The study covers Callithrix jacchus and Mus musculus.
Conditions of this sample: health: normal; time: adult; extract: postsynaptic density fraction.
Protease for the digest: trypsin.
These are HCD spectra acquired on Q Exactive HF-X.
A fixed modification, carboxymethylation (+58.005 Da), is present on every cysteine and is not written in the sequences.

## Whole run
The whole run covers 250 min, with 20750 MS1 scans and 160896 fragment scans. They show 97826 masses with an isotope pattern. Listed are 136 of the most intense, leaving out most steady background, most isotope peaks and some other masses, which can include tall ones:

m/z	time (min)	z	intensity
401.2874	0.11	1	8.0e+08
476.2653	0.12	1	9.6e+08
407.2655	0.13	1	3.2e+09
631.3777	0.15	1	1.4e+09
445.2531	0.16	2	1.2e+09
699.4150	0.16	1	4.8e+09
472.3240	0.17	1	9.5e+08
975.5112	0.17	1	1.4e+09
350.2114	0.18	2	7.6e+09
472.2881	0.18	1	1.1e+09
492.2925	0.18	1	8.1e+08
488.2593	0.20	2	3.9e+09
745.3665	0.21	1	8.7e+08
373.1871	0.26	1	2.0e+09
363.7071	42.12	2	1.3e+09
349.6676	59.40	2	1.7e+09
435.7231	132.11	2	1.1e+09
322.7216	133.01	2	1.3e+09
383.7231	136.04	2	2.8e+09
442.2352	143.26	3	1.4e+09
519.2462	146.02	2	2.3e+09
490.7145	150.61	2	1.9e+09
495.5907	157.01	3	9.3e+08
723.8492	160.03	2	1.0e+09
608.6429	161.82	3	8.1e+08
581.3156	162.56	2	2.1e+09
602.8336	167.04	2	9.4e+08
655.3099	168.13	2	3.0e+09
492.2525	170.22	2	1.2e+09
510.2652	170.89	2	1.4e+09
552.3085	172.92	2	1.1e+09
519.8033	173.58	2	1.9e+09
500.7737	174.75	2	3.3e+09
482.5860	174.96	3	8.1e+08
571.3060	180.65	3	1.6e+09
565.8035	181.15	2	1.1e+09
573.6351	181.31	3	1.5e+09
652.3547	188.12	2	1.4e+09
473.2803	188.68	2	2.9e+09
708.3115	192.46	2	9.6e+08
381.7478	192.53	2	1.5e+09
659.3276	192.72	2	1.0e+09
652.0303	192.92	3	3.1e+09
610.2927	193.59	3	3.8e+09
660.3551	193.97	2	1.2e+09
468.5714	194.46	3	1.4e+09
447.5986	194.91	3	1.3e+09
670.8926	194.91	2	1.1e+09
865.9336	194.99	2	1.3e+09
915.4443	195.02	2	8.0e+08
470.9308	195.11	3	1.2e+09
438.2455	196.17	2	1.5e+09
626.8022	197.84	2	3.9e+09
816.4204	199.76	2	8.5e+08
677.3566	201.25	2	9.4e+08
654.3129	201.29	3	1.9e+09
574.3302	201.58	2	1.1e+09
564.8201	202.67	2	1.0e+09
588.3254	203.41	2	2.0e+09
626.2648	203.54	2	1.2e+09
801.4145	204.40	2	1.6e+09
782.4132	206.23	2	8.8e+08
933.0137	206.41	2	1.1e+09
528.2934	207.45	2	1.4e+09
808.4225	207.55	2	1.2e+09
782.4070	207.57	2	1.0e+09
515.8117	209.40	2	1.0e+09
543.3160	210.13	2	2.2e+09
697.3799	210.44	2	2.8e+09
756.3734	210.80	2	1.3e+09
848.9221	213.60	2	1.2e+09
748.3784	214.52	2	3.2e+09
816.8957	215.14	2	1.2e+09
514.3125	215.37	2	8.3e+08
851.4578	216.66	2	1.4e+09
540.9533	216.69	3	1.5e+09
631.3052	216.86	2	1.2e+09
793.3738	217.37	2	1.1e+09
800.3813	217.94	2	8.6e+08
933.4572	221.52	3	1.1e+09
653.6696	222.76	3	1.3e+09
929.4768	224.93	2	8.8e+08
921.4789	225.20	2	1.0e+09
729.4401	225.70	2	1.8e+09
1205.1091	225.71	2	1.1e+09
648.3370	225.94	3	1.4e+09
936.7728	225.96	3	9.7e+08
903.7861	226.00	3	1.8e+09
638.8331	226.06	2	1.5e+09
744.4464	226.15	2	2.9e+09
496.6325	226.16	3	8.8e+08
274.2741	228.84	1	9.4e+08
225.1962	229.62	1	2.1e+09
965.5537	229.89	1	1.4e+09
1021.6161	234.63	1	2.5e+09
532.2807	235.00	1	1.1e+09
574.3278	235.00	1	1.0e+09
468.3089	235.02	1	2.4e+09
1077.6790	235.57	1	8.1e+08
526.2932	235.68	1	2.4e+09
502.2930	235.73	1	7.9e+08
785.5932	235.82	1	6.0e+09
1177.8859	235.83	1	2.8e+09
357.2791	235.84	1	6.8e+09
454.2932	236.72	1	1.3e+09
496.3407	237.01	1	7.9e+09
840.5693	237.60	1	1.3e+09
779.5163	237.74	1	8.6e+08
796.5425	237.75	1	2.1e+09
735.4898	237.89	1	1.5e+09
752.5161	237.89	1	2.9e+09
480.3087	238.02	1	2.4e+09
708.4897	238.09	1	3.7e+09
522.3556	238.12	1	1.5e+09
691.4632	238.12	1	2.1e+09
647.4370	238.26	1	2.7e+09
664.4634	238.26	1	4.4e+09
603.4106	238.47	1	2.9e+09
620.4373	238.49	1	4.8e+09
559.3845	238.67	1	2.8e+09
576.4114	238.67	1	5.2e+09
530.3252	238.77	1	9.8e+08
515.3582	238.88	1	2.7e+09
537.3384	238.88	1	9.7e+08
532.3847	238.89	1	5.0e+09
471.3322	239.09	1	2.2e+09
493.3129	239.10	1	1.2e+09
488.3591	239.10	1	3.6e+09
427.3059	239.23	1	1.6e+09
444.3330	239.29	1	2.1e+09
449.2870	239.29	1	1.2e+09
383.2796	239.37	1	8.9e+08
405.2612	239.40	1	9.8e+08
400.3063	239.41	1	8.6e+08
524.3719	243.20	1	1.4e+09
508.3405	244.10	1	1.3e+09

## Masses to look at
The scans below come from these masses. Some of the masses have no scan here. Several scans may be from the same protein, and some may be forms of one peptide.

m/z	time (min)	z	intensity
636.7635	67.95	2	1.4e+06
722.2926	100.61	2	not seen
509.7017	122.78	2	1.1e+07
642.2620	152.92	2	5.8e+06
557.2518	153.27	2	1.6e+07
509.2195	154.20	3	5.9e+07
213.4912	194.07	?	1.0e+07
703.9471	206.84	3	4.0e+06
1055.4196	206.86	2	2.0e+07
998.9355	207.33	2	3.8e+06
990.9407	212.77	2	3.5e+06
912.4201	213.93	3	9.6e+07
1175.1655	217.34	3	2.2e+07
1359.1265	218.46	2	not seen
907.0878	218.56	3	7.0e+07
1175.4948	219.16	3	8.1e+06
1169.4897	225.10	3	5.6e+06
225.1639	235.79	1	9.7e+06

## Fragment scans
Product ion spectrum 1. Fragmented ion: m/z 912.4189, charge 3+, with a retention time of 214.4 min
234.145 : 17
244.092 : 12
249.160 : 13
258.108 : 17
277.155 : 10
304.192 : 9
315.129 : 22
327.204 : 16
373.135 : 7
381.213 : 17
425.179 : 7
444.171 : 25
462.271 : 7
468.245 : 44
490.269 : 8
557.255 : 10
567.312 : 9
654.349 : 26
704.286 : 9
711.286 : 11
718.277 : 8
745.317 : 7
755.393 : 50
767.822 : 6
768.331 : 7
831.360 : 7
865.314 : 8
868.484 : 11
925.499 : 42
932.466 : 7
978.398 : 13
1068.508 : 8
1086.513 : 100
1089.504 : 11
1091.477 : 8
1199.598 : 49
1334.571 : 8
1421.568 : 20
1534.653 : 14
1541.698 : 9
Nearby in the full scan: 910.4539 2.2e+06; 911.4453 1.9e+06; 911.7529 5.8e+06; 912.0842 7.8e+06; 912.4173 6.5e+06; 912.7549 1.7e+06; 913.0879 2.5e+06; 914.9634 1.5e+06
Labelled peaks: y_10 1086.513; y_7 755.393; y_11 1199.598; y_4 468.245; y_9 925.499; y_6 654.349; b_4 444.171; b_3 315.129; b_12 1421.568; y_3 381.213; internal QE 258.108; y_2 234.145; b_13 1534.653; internal DQ 244.092; b_12^2+ 711.286; y_8 868.484; b_5 557.255; b_6 704.286; y_5 567.312; y_10-18 1068.508; b_13^2+ M+1 768.331; internal DQE 373.135; b_13^2+ 767.822
First choice: ADQELM[Oxidation]TYSHDNIICGITSVSFSK via the M+2 peak [0.99]
Source protein: Guanine nucleotide-binding protein G(I)/G(S)/G(T) subunit beta-1 (Gnb1, P62874, Mus musculus)

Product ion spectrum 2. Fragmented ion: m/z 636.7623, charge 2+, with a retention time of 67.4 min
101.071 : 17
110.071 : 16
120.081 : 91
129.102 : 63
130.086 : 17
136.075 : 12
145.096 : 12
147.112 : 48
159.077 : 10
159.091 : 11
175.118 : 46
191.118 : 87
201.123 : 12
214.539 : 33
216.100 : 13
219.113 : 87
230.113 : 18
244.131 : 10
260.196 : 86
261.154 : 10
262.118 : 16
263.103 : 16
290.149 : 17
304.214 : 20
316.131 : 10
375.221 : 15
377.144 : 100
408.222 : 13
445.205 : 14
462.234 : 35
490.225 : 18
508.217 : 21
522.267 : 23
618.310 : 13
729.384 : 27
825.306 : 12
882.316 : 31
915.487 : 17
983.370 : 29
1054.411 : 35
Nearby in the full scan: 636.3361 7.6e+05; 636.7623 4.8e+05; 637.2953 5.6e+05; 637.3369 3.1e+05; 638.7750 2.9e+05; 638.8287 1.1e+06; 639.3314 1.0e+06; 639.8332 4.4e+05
Labelled peaks: immonium F 120.081; a_2 191.118; b_2 219.113; y_1 175.118; y_10 1054.411; y_8 882.316; y_9 983.370; y_4 508.217; internal ATG 230.113; b_3 290.149; y_7 825.306
First choice: AFATGSDDATCR [0.99]
Source protein: Guanine nucleotide-binding protein G(I)/G(S)/G(T) subunit beta-1 (Gnb1, P62874, Mus musculus) (or a close relative)

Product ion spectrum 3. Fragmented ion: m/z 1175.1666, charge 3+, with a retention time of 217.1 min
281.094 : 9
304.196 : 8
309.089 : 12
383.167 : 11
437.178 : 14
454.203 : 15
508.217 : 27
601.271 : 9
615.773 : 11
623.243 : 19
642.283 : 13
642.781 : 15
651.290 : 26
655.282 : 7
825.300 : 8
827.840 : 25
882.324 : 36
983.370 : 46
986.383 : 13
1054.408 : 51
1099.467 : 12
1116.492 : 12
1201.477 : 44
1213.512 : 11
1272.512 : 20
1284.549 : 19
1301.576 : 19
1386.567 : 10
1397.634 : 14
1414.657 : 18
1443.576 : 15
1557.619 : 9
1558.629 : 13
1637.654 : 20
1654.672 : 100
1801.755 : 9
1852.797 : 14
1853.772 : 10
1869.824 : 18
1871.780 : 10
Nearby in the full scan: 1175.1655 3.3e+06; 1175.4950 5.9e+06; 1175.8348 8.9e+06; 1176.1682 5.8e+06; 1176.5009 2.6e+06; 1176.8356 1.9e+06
Against scan 2, the neutral mass is about 2250.97 Da heavier. Recurring here: that scan's y_4, y_7, y_8, y_9 and y_10.
Labelled peaks: y_16 1654.672; y_10 1054.408; y_9 983.370; y_11 1201.477; y_8 882.324; y_4 508.217; b_12^2+ 651.290; y_16^2+ 827.840; y_12 1272.512; y_16-17 1637.654; b_12 1301.576; y_5 623.243; b_12-17 1284.549; b_13 1414.657; y_14 1443.576; b_12-17^2+ 642.781; internal PNGNA 454.203; y_3 437.178; b_13-17 1397.634; b_12-18^2+ 642.283; y_15 M+1 1558.629; b_9-17 986.383; b_10 1116.492; b_10-17 1099.467; internal CF 309.089; b_11-17 1213.512; internal PNGN 383.167; b_11^2+ 615.773; y_13 1386.567; y_15 1557.619; y_17 1801.755; internal PNGNAF 601.271; internal CF-28 281.094; y_7 825.300; b_6-17 655.282
First choice: QTFTGHESDINAICFFPNGNAFATGSDDATCR [0.99]
Source protein: Guanine nucleotide-binding protein G(I)/G(S)/G(T) subunit beta-1 (Gnb1, P62874, Mus musculus)

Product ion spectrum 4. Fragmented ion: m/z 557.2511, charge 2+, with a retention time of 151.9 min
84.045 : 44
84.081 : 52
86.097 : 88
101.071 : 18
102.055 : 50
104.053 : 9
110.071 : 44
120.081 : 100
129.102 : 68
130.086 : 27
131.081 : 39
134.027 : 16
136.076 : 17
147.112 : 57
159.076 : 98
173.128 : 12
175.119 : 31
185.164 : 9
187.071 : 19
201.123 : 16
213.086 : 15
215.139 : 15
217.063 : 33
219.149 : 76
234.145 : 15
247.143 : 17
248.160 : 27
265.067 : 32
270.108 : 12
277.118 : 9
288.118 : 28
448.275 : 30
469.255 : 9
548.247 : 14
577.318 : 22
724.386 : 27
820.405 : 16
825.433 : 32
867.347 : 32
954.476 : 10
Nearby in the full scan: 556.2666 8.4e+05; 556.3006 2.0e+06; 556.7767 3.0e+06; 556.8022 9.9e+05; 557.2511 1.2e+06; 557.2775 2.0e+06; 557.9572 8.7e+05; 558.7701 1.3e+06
Labelled peaks: immonium F 120.081; a_2 219.149; y_1-18 129.102; y_1 147.112; immonium K-17 84.081; y_9 867.347; y_1-17 130.086; b_2 247.143; y_2-17 201.123; precursor-18^2+ 548.247
First choice: FVSGACDASAK [0.40] or other [0.60]
Source protein: Guanine nucleotide-binding protein G(I)/G(S)/G(T) subunit beta-1 (Gnb1, P62874, Mus musculus), if the peptide is right

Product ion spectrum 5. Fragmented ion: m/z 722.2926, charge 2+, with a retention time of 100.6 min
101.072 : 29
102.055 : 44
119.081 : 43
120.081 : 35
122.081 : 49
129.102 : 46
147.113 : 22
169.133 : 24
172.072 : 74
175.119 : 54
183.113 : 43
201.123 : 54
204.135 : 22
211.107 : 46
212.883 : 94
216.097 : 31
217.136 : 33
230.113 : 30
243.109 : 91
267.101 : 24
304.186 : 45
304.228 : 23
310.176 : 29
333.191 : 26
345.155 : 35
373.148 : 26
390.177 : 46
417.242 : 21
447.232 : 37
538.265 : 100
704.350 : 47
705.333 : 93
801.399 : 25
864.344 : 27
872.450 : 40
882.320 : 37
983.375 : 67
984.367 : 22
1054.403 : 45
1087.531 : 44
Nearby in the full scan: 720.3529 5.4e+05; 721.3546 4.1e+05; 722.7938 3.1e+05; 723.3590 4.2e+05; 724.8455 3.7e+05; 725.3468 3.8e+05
Relative to scan 2, this peptide measures about 171.06 Da heavier. Shared peaks include that scan's y_1, y_8, y_9 and y_10. Shifted by that mass: that scan's b_2 to 390.177 (b_4 here).
Labelled peaks: b_3 243.109; b_2 172.072; y_9 983.375; y_1 175.119; b_4 390.177; y_10 1054.403; y_8 882.320; immonium F 120.081; internal ATG 230.113; b_4-17 373.148
First choice: GNAFATGSDDATCR [0.90]
Source protein: Guanine nucleotide-binding protein G(I)/G(S)/G(T) subunit beta-1 (Gnb1, P62874, Mus musculus)

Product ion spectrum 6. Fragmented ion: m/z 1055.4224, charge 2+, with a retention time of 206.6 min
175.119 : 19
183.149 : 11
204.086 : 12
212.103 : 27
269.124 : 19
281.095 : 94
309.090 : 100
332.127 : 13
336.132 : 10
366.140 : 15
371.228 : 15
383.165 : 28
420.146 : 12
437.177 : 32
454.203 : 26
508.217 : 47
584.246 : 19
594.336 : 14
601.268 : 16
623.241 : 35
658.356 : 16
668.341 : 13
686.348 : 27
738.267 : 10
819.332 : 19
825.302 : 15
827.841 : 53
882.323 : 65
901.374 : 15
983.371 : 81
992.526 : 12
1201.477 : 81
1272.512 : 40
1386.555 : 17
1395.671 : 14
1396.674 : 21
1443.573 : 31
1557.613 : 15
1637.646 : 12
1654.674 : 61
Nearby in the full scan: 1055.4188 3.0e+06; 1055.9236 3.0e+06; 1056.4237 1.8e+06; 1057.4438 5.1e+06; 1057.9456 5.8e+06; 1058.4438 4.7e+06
Compared with scan 5, this peptide measures about 666.26 Da heavier. Recurring here: that scan's y_1, y_8 and y_9.
Labelled peaks: b_2 309.090; a_2 281.095; y_11 1201.477; y_9 983.371; y_8 882.323; y_16 1654.674; y_16^2+ 827.841; y_4 508.217; y_12 1272.512; y_5 623.241; y_3 437.177; y_14 1443.573; internal PNGN 383.165; internal PN 212.103; internal PNGNA 454.203; internal PNG 269.124; y_1 175.119; y_16-17^2+ 819.332; y_13 1386.555; internal PNGNAF 601.268; y_17^2+ 901.374; y_7 825.302; y_15 1557.613; y_16-17 1637.646; y_6 738.267; y_2 336.132
First choice: CFFPNGNAFATGSDDATCR [0.99]
Source protein: Guanine nucleotide-binding protein G(I)/G(S)/G(T) subunit beta-1 (Gnb1, P62874, Mus musculus)

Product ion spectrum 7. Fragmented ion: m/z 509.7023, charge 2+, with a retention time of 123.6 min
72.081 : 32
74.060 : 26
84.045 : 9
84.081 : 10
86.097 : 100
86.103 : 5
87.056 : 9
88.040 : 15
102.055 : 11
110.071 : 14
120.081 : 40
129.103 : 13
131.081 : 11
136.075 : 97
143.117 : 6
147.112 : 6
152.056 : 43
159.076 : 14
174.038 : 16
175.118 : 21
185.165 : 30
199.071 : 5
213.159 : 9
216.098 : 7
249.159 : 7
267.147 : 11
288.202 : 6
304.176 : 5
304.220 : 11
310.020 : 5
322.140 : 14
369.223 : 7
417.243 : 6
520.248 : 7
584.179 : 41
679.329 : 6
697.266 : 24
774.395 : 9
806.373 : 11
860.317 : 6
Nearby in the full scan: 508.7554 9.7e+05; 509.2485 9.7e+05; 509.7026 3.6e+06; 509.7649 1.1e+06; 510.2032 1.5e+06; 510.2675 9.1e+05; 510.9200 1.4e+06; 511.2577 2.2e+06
Labelled peaks: immonium L/I 86.097; immonium Y 136.075; y_4 584.179; a_1 74.060; y_5 697.266; y_1 175.118; b_2 159.076; b_3 322.140; a_2 131.081; y_6 860.317
First choice: TGYLSCCR [0.95]
Source protein: Guanine nucleotide-binding protein G(I)/G(S)/G(T) subunit beta-1 (Gnb1, P62874, Mus musculus) (or a close relative)

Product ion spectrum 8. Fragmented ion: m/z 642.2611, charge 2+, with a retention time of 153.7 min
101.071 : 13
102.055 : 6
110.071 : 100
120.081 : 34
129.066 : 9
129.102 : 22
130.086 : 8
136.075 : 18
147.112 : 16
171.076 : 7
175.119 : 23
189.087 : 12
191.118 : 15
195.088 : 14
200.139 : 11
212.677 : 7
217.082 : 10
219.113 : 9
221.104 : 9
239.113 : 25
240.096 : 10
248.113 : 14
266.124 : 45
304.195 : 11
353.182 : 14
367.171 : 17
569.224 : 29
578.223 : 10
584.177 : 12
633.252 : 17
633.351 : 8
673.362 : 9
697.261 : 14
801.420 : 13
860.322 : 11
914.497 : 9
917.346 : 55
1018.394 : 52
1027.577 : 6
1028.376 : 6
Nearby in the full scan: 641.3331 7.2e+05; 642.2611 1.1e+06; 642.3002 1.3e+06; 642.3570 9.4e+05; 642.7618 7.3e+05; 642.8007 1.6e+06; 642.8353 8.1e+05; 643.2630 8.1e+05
Relative to scan 7, the neutral mass is about 265.12 Da heavier. Recurring here: scan 7's y_1, y_4, y_5 and y_6.
Labelled peaks: immonium H 110.071; y_7 917.346; y_8 1018.394; b_3 266.124; y_9-18^2+ 569.224; internal HT 239.113; y_1 175.119; immonium Y 136.075; b_4 367.171; precursor-18^2+ 633.252; b_3-18 248.113; internal GH 195.088; y_5 697.261; a_2 101.071; y_4 584.177; y_6 860.322; b_2 129.066; internal HT-18 221.104
First choice: AGHTGYLSCCR [0.99]
Source protein: Guanine nucleotide-binding protein G(I)/G(S)/G(T) subunit beta-1 (Gnb1, P62874, Mus musculus)

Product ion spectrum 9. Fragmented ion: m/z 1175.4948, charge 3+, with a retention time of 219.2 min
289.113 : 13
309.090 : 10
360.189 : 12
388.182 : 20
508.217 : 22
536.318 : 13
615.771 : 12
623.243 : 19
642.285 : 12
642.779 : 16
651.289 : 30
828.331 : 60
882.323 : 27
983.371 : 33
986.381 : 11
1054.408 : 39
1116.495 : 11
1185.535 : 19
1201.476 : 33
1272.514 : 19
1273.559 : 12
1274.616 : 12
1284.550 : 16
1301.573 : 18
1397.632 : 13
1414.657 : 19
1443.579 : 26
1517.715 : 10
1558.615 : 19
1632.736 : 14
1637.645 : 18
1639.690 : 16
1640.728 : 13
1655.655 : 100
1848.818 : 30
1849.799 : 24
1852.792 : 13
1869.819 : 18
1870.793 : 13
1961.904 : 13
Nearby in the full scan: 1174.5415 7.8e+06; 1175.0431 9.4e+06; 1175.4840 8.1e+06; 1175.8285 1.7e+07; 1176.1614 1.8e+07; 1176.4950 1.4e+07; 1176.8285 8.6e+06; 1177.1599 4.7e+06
Against scan 3, this peptide measures about 0.98 Da heavier. Recurring here: scan 3's y_4, y_5, y_8, y_9, y_10, y_11, y_12 and y_14. Shifted by that mass, divided by the ion's charge: that scan's y_15 to 1558.615, y_16 to 1655.655, y_16^2+ to 828.331.
Labelled peaks: y_16 1655.655; y_16^2+ 828.331; y_10 1054.408; y_9 983.371; y_11 1201.476; b_12^2+ 651.289; y_8 882.323; y_14 1443.579; y_4 508.217; y_5 623.243; y_15 1558.615; b_13 1414.657; y_12 1272.514; b_12 1301.573; y_16-18 1637.645; b_16 1869.819; b_12-17 1284.550; b_12-17^2+ 642.779; b_13-17 1397.632; b_16-17 1852.792; b_12-18^2+ 642.285; b_11^2+ 615.771; b_9-17 986.381; b_10 1116.495; internal CF 309.090
First choice: QTFTGHESDINAICFFPN[Deamidated]GNAFATGSDDATCR [0.90]
Source protein: Guanine nucleotide-binding protein G(I)/G(S)/G(T) subunit beta-1 (Gnb1, P62874, Mus musculus)

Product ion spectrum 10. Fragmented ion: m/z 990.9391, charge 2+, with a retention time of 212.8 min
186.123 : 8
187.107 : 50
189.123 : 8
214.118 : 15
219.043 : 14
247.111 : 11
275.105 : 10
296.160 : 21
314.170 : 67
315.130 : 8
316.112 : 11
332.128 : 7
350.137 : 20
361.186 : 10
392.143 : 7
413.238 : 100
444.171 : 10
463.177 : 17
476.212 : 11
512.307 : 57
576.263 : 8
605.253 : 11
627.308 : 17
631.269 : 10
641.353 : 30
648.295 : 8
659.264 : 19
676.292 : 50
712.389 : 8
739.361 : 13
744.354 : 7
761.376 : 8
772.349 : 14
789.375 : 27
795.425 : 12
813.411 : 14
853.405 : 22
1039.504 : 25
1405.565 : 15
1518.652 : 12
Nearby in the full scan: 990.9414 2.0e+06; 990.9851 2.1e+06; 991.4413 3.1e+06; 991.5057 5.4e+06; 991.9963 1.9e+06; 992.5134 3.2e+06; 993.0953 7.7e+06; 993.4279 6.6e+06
Labelled peaks: y_3 350.137; b_12 1405.565; b_13 1518.652; b_4 444.171; b_3 315.130; y_2 189.123; y_3-18 332.128
First choice: ADQELMTYSHDNIICGI [0.90]
Source protein: Guanine nucleotide-binding protein G(I)/G(S)/G(T) subunit beta-1 (Gnb1, P62874, Mus musculus)

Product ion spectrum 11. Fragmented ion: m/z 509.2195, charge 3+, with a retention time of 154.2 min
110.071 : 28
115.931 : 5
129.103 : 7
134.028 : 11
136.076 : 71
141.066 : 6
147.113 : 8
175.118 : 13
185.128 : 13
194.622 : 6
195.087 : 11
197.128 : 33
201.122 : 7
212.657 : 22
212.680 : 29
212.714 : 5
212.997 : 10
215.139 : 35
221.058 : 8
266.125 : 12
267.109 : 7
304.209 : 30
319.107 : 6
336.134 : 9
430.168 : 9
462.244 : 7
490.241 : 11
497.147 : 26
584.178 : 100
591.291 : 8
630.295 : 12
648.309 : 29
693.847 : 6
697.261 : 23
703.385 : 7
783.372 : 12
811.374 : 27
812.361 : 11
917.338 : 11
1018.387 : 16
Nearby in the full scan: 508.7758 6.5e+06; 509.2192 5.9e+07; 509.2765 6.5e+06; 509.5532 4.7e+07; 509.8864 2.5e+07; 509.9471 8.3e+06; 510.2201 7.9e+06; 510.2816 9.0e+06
Compared with scan 8, this peptide measures about 242.13 Da heavier. The peaks in common include scan 8's y_1, y_4, y_5, y_7 and y_8.
Labelled peaks: y_4 584.178; immonium Y 136.076; a_2 215.139; b_7-18 648.309; immonium H 110.071; b_8-18 811.374; y_3 497.147; y_5 697.261; y_8 1018.387; internal LA 185.128; y_1 175.118; internal AGH 266.125; y_7 917.338; internal GH 195.087; b_5-18 490.241; y_2 336.134; b_6-18 591.291; internal LS 201.122; y_2-17 319.107
First choice: ELAGHTGYLSCCR [0.99]
Source protein: Guanine nucleotide-binding protein G(I)/G(S)/G(T) subunit beta-1 (Gnb1, P62874, Mus musculus)

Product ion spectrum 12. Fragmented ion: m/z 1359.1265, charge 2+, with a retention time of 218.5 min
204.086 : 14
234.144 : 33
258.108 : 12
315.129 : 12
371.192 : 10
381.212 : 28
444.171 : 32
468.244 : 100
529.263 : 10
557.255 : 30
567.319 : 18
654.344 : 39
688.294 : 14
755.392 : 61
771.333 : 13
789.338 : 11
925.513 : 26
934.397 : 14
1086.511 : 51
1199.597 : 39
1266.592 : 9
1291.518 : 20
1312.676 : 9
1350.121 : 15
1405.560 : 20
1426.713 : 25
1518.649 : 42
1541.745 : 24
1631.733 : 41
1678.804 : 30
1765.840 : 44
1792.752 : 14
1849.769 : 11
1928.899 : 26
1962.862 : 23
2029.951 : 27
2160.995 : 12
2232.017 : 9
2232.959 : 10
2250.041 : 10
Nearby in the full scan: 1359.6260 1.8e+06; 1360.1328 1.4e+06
Against scan 10, this peptide measures about 736.37 Da heavier. The peaks in common include that scan's b_3, b_4, b_12 and b_13. Shifted by that mass: scan 10's y_3 to 1086.511 (y_10 here).
Labelled peaks: y_4 468.244; y_7 755.392; y_10 1086.511; y_16 1765.840; b_13 1518.649; b_14 1631.733; y_11 1199.597; y_6 654.344; y_2 234.144; b_4 444.171; y_15 1678.804; b_5 557.255; y_3 381.212; y_18 2029.951; y_17 1928.899; y_13 1426.713; y_14 1541.745; b_17 1962.862; b_11 1291.518; b_12 1405.560; precursor-18^2+ 1350.121; b_6 688.294; b_15 1792.752; b_8-18 934.397; b_7-18 771.333; y_19 2160.995; internal QE 258.108; b_3 315.129; b_7 789.338; b_16 1849.769; internal QEL 371.192; a_5 529.263; b_20-17 2232.959; y_12 1312.676
First choice: ADQELMTYSHDNIICGITSVSFSK [0.99]
Source protein: Guanine nucleotide-binding protein G(I)/G(S)/G(T) subunit beta-1 (Gnb1, P62874, Mus musculus)

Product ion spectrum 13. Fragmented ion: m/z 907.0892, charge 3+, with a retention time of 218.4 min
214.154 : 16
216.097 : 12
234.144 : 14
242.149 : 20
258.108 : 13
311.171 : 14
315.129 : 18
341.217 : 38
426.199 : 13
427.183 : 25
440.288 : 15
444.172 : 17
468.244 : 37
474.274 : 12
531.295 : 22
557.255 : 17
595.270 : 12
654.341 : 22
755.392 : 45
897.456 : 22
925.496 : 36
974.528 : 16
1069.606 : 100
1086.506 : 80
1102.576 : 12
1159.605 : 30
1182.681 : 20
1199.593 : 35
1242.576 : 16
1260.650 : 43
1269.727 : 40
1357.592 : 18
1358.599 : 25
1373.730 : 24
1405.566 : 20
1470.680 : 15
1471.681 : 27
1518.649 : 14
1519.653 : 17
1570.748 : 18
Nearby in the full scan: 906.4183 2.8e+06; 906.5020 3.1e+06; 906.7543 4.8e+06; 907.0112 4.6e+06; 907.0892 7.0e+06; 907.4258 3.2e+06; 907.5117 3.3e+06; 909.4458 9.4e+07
Labelled peaks: y_10 1086.506; y_7 755.392; internal NII 341.217; y_4 468.244; y_9 925.496; y_11 1199.593; y_6 654.341; b_12 1405.566; b_3 315.129; b_13 M+1 1519.653; b_5 557.255; b_4 444.172; b_13 1518.649; y_2 234.144
First choice: ADQELMTYSHDNIICGITSVSFSK via the M+2 peak [0.90]
Source protein: Guanine nucleotide-binding protein G(I)/G(S)/G(T) subunit beta-1 (Gnb1, P62874, Mus musculus)

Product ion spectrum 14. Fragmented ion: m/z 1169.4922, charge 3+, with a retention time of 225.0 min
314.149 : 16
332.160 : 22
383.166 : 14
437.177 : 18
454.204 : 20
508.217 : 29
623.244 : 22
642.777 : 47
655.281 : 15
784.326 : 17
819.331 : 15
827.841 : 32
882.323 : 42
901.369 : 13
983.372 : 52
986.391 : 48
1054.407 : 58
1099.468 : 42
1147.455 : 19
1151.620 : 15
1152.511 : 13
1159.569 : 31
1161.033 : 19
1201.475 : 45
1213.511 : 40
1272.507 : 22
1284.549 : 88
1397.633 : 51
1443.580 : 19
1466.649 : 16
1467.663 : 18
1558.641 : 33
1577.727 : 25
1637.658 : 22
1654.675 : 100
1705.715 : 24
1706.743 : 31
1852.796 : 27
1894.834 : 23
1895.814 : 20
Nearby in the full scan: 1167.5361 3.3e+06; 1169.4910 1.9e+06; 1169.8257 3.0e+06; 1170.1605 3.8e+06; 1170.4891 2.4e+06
Against scan 3, this peptide measures about 17.02 Da lighter. Recurring here: scan 3's y_8, y_9, y_10, y_11, y_12, y_14, y_16 and y_16^2+. Shifted by that mass, divided by the ion's charge: that scan's b_10 to 1099.468, b_12 to 1284.549, b_12^2+ to 642.777, b_13 to 1397.633.
Labelled peaks: y_16 1654.675; b_12 1284.549; y_10 1054.407; y_9 983.372; b_13 1397.633; b_9 986.391; b_12^2+ 642.777; y_11 1201.475; y_8 882.323; b_10 1099.468; b_11 1213.511; b_14 1558.641; y_16^2+ 827.841; y_4 508.217; b_16 1852.796; b_15 1705.715; y_16-17 1637.658; y_12 1272.507; y_5 623.244; a_3 332.160; internal PNGNA 454.204; y_14 1443.580; y_3 437.177; b_7 784.326; b_6 655.281; y_16-17^2+ 819.331; internal PNGN 383.166; y_17^2+ 901.369
First choice: [Gln->pyro-Glu]-QTFTGHESDINAICFFPNGNAFATGSDDATCR [0.99]
Source protein: Guanine nucleotide-binding protein G(I)/G(S)/G(T) subunit beta-1 (Gnb1, P62874, Mus musculus)

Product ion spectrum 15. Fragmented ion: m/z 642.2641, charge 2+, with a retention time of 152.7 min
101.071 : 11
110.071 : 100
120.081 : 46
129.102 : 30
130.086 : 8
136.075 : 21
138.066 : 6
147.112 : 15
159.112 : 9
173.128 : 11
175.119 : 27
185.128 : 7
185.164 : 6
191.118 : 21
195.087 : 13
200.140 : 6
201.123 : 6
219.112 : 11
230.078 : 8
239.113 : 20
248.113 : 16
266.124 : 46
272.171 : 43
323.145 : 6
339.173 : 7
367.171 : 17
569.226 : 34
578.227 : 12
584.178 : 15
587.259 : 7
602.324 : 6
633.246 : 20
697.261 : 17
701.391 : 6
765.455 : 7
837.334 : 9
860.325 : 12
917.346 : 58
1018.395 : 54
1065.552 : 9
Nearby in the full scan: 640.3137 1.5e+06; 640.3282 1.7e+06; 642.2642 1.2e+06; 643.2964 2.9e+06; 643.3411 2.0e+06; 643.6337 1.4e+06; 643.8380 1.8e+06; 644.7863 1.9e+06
Same precursor as scan 8. Recurring here: scan 8's b_3, b_4, y_1, y_4, y_5, y_6, y_7 and y_8.
Labelled peaks: immonium H 110.071; y_7 917.346; y_8 1018.395; b_3 266.124; y_9-18^2+ 569.226; y_1 175.119; immonium Y 136.075; internal HT 239.113; y_5 697.261; b_4 367.171; b_3-18 248.113; y_4 584.178; internal GH 195.087; y_9^2+ 578.227; y_6 860.325; a_2 101.071; internal LS-28 173.128; b_6 587.259; internal LS 201.123
First choice: AGHTGYLSCCR [0.99]
Source protein: Guanine nucleotide-binding protein G(I)/G(S)/G(T) subunit beta-1 (Gnb1, P62874, Mus musculus)

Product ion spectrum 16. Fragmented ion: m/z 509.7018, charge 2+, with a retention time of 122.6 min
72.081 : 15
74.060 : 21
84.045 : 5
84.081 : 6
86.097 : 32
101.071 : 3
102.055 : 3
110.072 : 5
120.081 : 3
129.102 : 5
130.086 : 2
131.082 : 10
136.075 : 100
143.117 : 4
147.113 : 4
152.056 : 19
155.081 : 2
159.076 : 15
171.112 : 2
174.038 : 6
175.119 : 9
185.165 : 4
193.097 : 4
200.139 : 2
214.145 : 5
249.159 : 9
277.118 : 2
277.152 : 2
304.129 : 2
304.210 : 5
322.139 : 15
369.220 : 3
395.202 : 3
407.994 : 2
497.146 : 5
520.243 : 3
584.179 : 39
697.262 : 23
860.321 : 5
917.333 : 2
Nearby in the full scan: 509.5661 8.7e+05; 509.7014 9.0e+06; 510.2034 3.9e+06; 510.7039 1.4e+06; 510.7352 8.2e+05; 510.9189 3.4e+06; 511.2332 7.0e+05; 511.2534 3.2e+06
The same precursor as scan 7. Shared peaks include that scan's b_2, b_3, y_1, y_4, y_5 and y_6.
Labelled peaks: immonium Y 136.075; y_4 584.179; immonium L/I 86.097; y_5 697.262; a_1 74.060; b_2 159.076; b_3 322.139; a_2 131.082; y_1 175.119; internal YL-28 249.159; y_3 497.146; y_6 860.321; b_3-18 304.129; internal YL 277.152
First choice: TGYLSCCR [0.99]
Source protein: Guanine nucleotide-binding protein G(I)/G(S)/G(T) subunit beta-1 (Gnb1, P62874, Mus musculus) (or a close relative)

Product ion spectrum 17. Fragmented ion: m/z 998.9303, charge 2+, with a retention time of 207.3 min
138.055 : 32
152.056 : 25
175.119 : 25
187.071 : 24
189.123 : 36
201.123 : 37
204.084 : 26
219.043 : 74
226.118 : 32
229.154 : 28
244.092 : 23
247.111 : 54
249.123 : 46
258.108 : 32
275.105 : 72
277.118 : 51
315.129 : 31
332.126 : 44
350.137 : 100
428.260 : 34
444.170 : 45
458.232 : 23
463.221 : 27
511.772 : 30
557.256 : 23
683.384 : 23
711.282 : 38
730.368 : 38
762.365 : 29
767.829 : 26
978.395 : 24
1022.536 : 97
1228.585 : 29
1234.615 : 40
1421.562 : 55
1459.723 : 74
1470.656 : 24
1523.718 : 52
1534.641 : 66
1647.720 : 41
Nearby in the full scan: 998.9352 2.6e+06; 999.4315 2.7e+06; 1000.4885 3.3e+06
Compared with scan 10, this peptide measures about 15.98 Da heavier. The peaks in common include scan 10's b_3, b_4, y_2 and y_3. Moved by the same mass: that scan's b_12 to 1421.562, b_13 to 1534.641.
Labelled peaks: y_3 350.137; b_13 1534.641; b_12 1421.562; b_4 444.170; y_3-18 332.126; b_14 1647.720; b_12^2+ 711.282; y_2 189.123; b_3 315.129; y_4 463.221; b_13^2+ 767.829; b_2 187.071; b_5 557.256
First choice: ADQELM[Oxidation]TYSHDNIICGI [0.99]
Source protein: Guanine nucleotide-binding protein G(I)/G(S)/G(T) subunit beta-1 (Gnb1, P62874, Mus musculus)

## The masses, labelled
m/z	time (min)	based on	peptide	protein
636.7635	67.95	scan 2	AFATGSDDATCR	Gnb1 (or a close relative)
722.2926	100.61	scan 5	GNAFATGSDDATCR	Gnb1
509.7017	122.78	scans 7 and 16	TGYLSCCR	Gnb1 (or a close relative)
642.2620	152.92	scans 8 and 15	AGHTGYLSCCR	Gnb1
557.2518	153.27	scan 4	FVSGACDASAK (only a guess)	Gnb1, if the peptide is right
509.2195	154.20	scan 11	ELAGHTGYLSCCR	Gnb1
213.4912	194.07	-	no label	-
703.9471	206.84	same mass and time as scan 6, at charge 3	CFFPNGNAFATGSDDATCR	Gnb1
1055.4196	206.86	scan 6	CFFPNGNAFATGSDDATCR	Gnb1
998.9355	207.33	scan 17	ADQELM[Oxidation]TYSHDNIICGI	Gnb1
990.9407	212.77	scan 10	ADQELMTYSHDNIICGI	Gnb1
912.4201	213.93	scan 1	ADQELM[Oxidation]TYSHDNIICGITSVSFSK via the M+2 peak	Gnb1
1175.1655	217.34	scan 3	QTFTGHESDINAICFFPNGNAFATGSDDATCR	Gnb1
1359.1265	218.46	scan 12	ADQELMTYSHDNIICGITSVSFSK	Gnb1
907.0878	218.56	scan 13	ADQELMTYSHDNIICGITSVSFSK via the M+2 peak	Gnb1
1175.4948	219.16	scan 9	QTFTGHESDINAICFFPN[Deamidated]GNAFATGSDDATCR	Gnb1
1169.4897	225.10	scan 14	[Gln->pyro-Glu]-QTFTGHESDINAICFFPNGNAFATGSDDATCR	Gnb1
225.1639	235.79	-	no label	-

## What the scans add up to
- Scans 1, 2, 3, 5, 6, 7, 8, 9, 10, 11, 12, 13, 14, 15, 16 and 17: 9 peptides of Guanine nucleotide-binding protein G(I)/G(S)/G(T) subunit beta-1 (Gnb1, P62874, Mus musculus). These scans cover residues 138-150, 220-251 and 257-280 of its 340 residues. 2 of the peptides could also come from a close relative. Scan 4 may belong here too.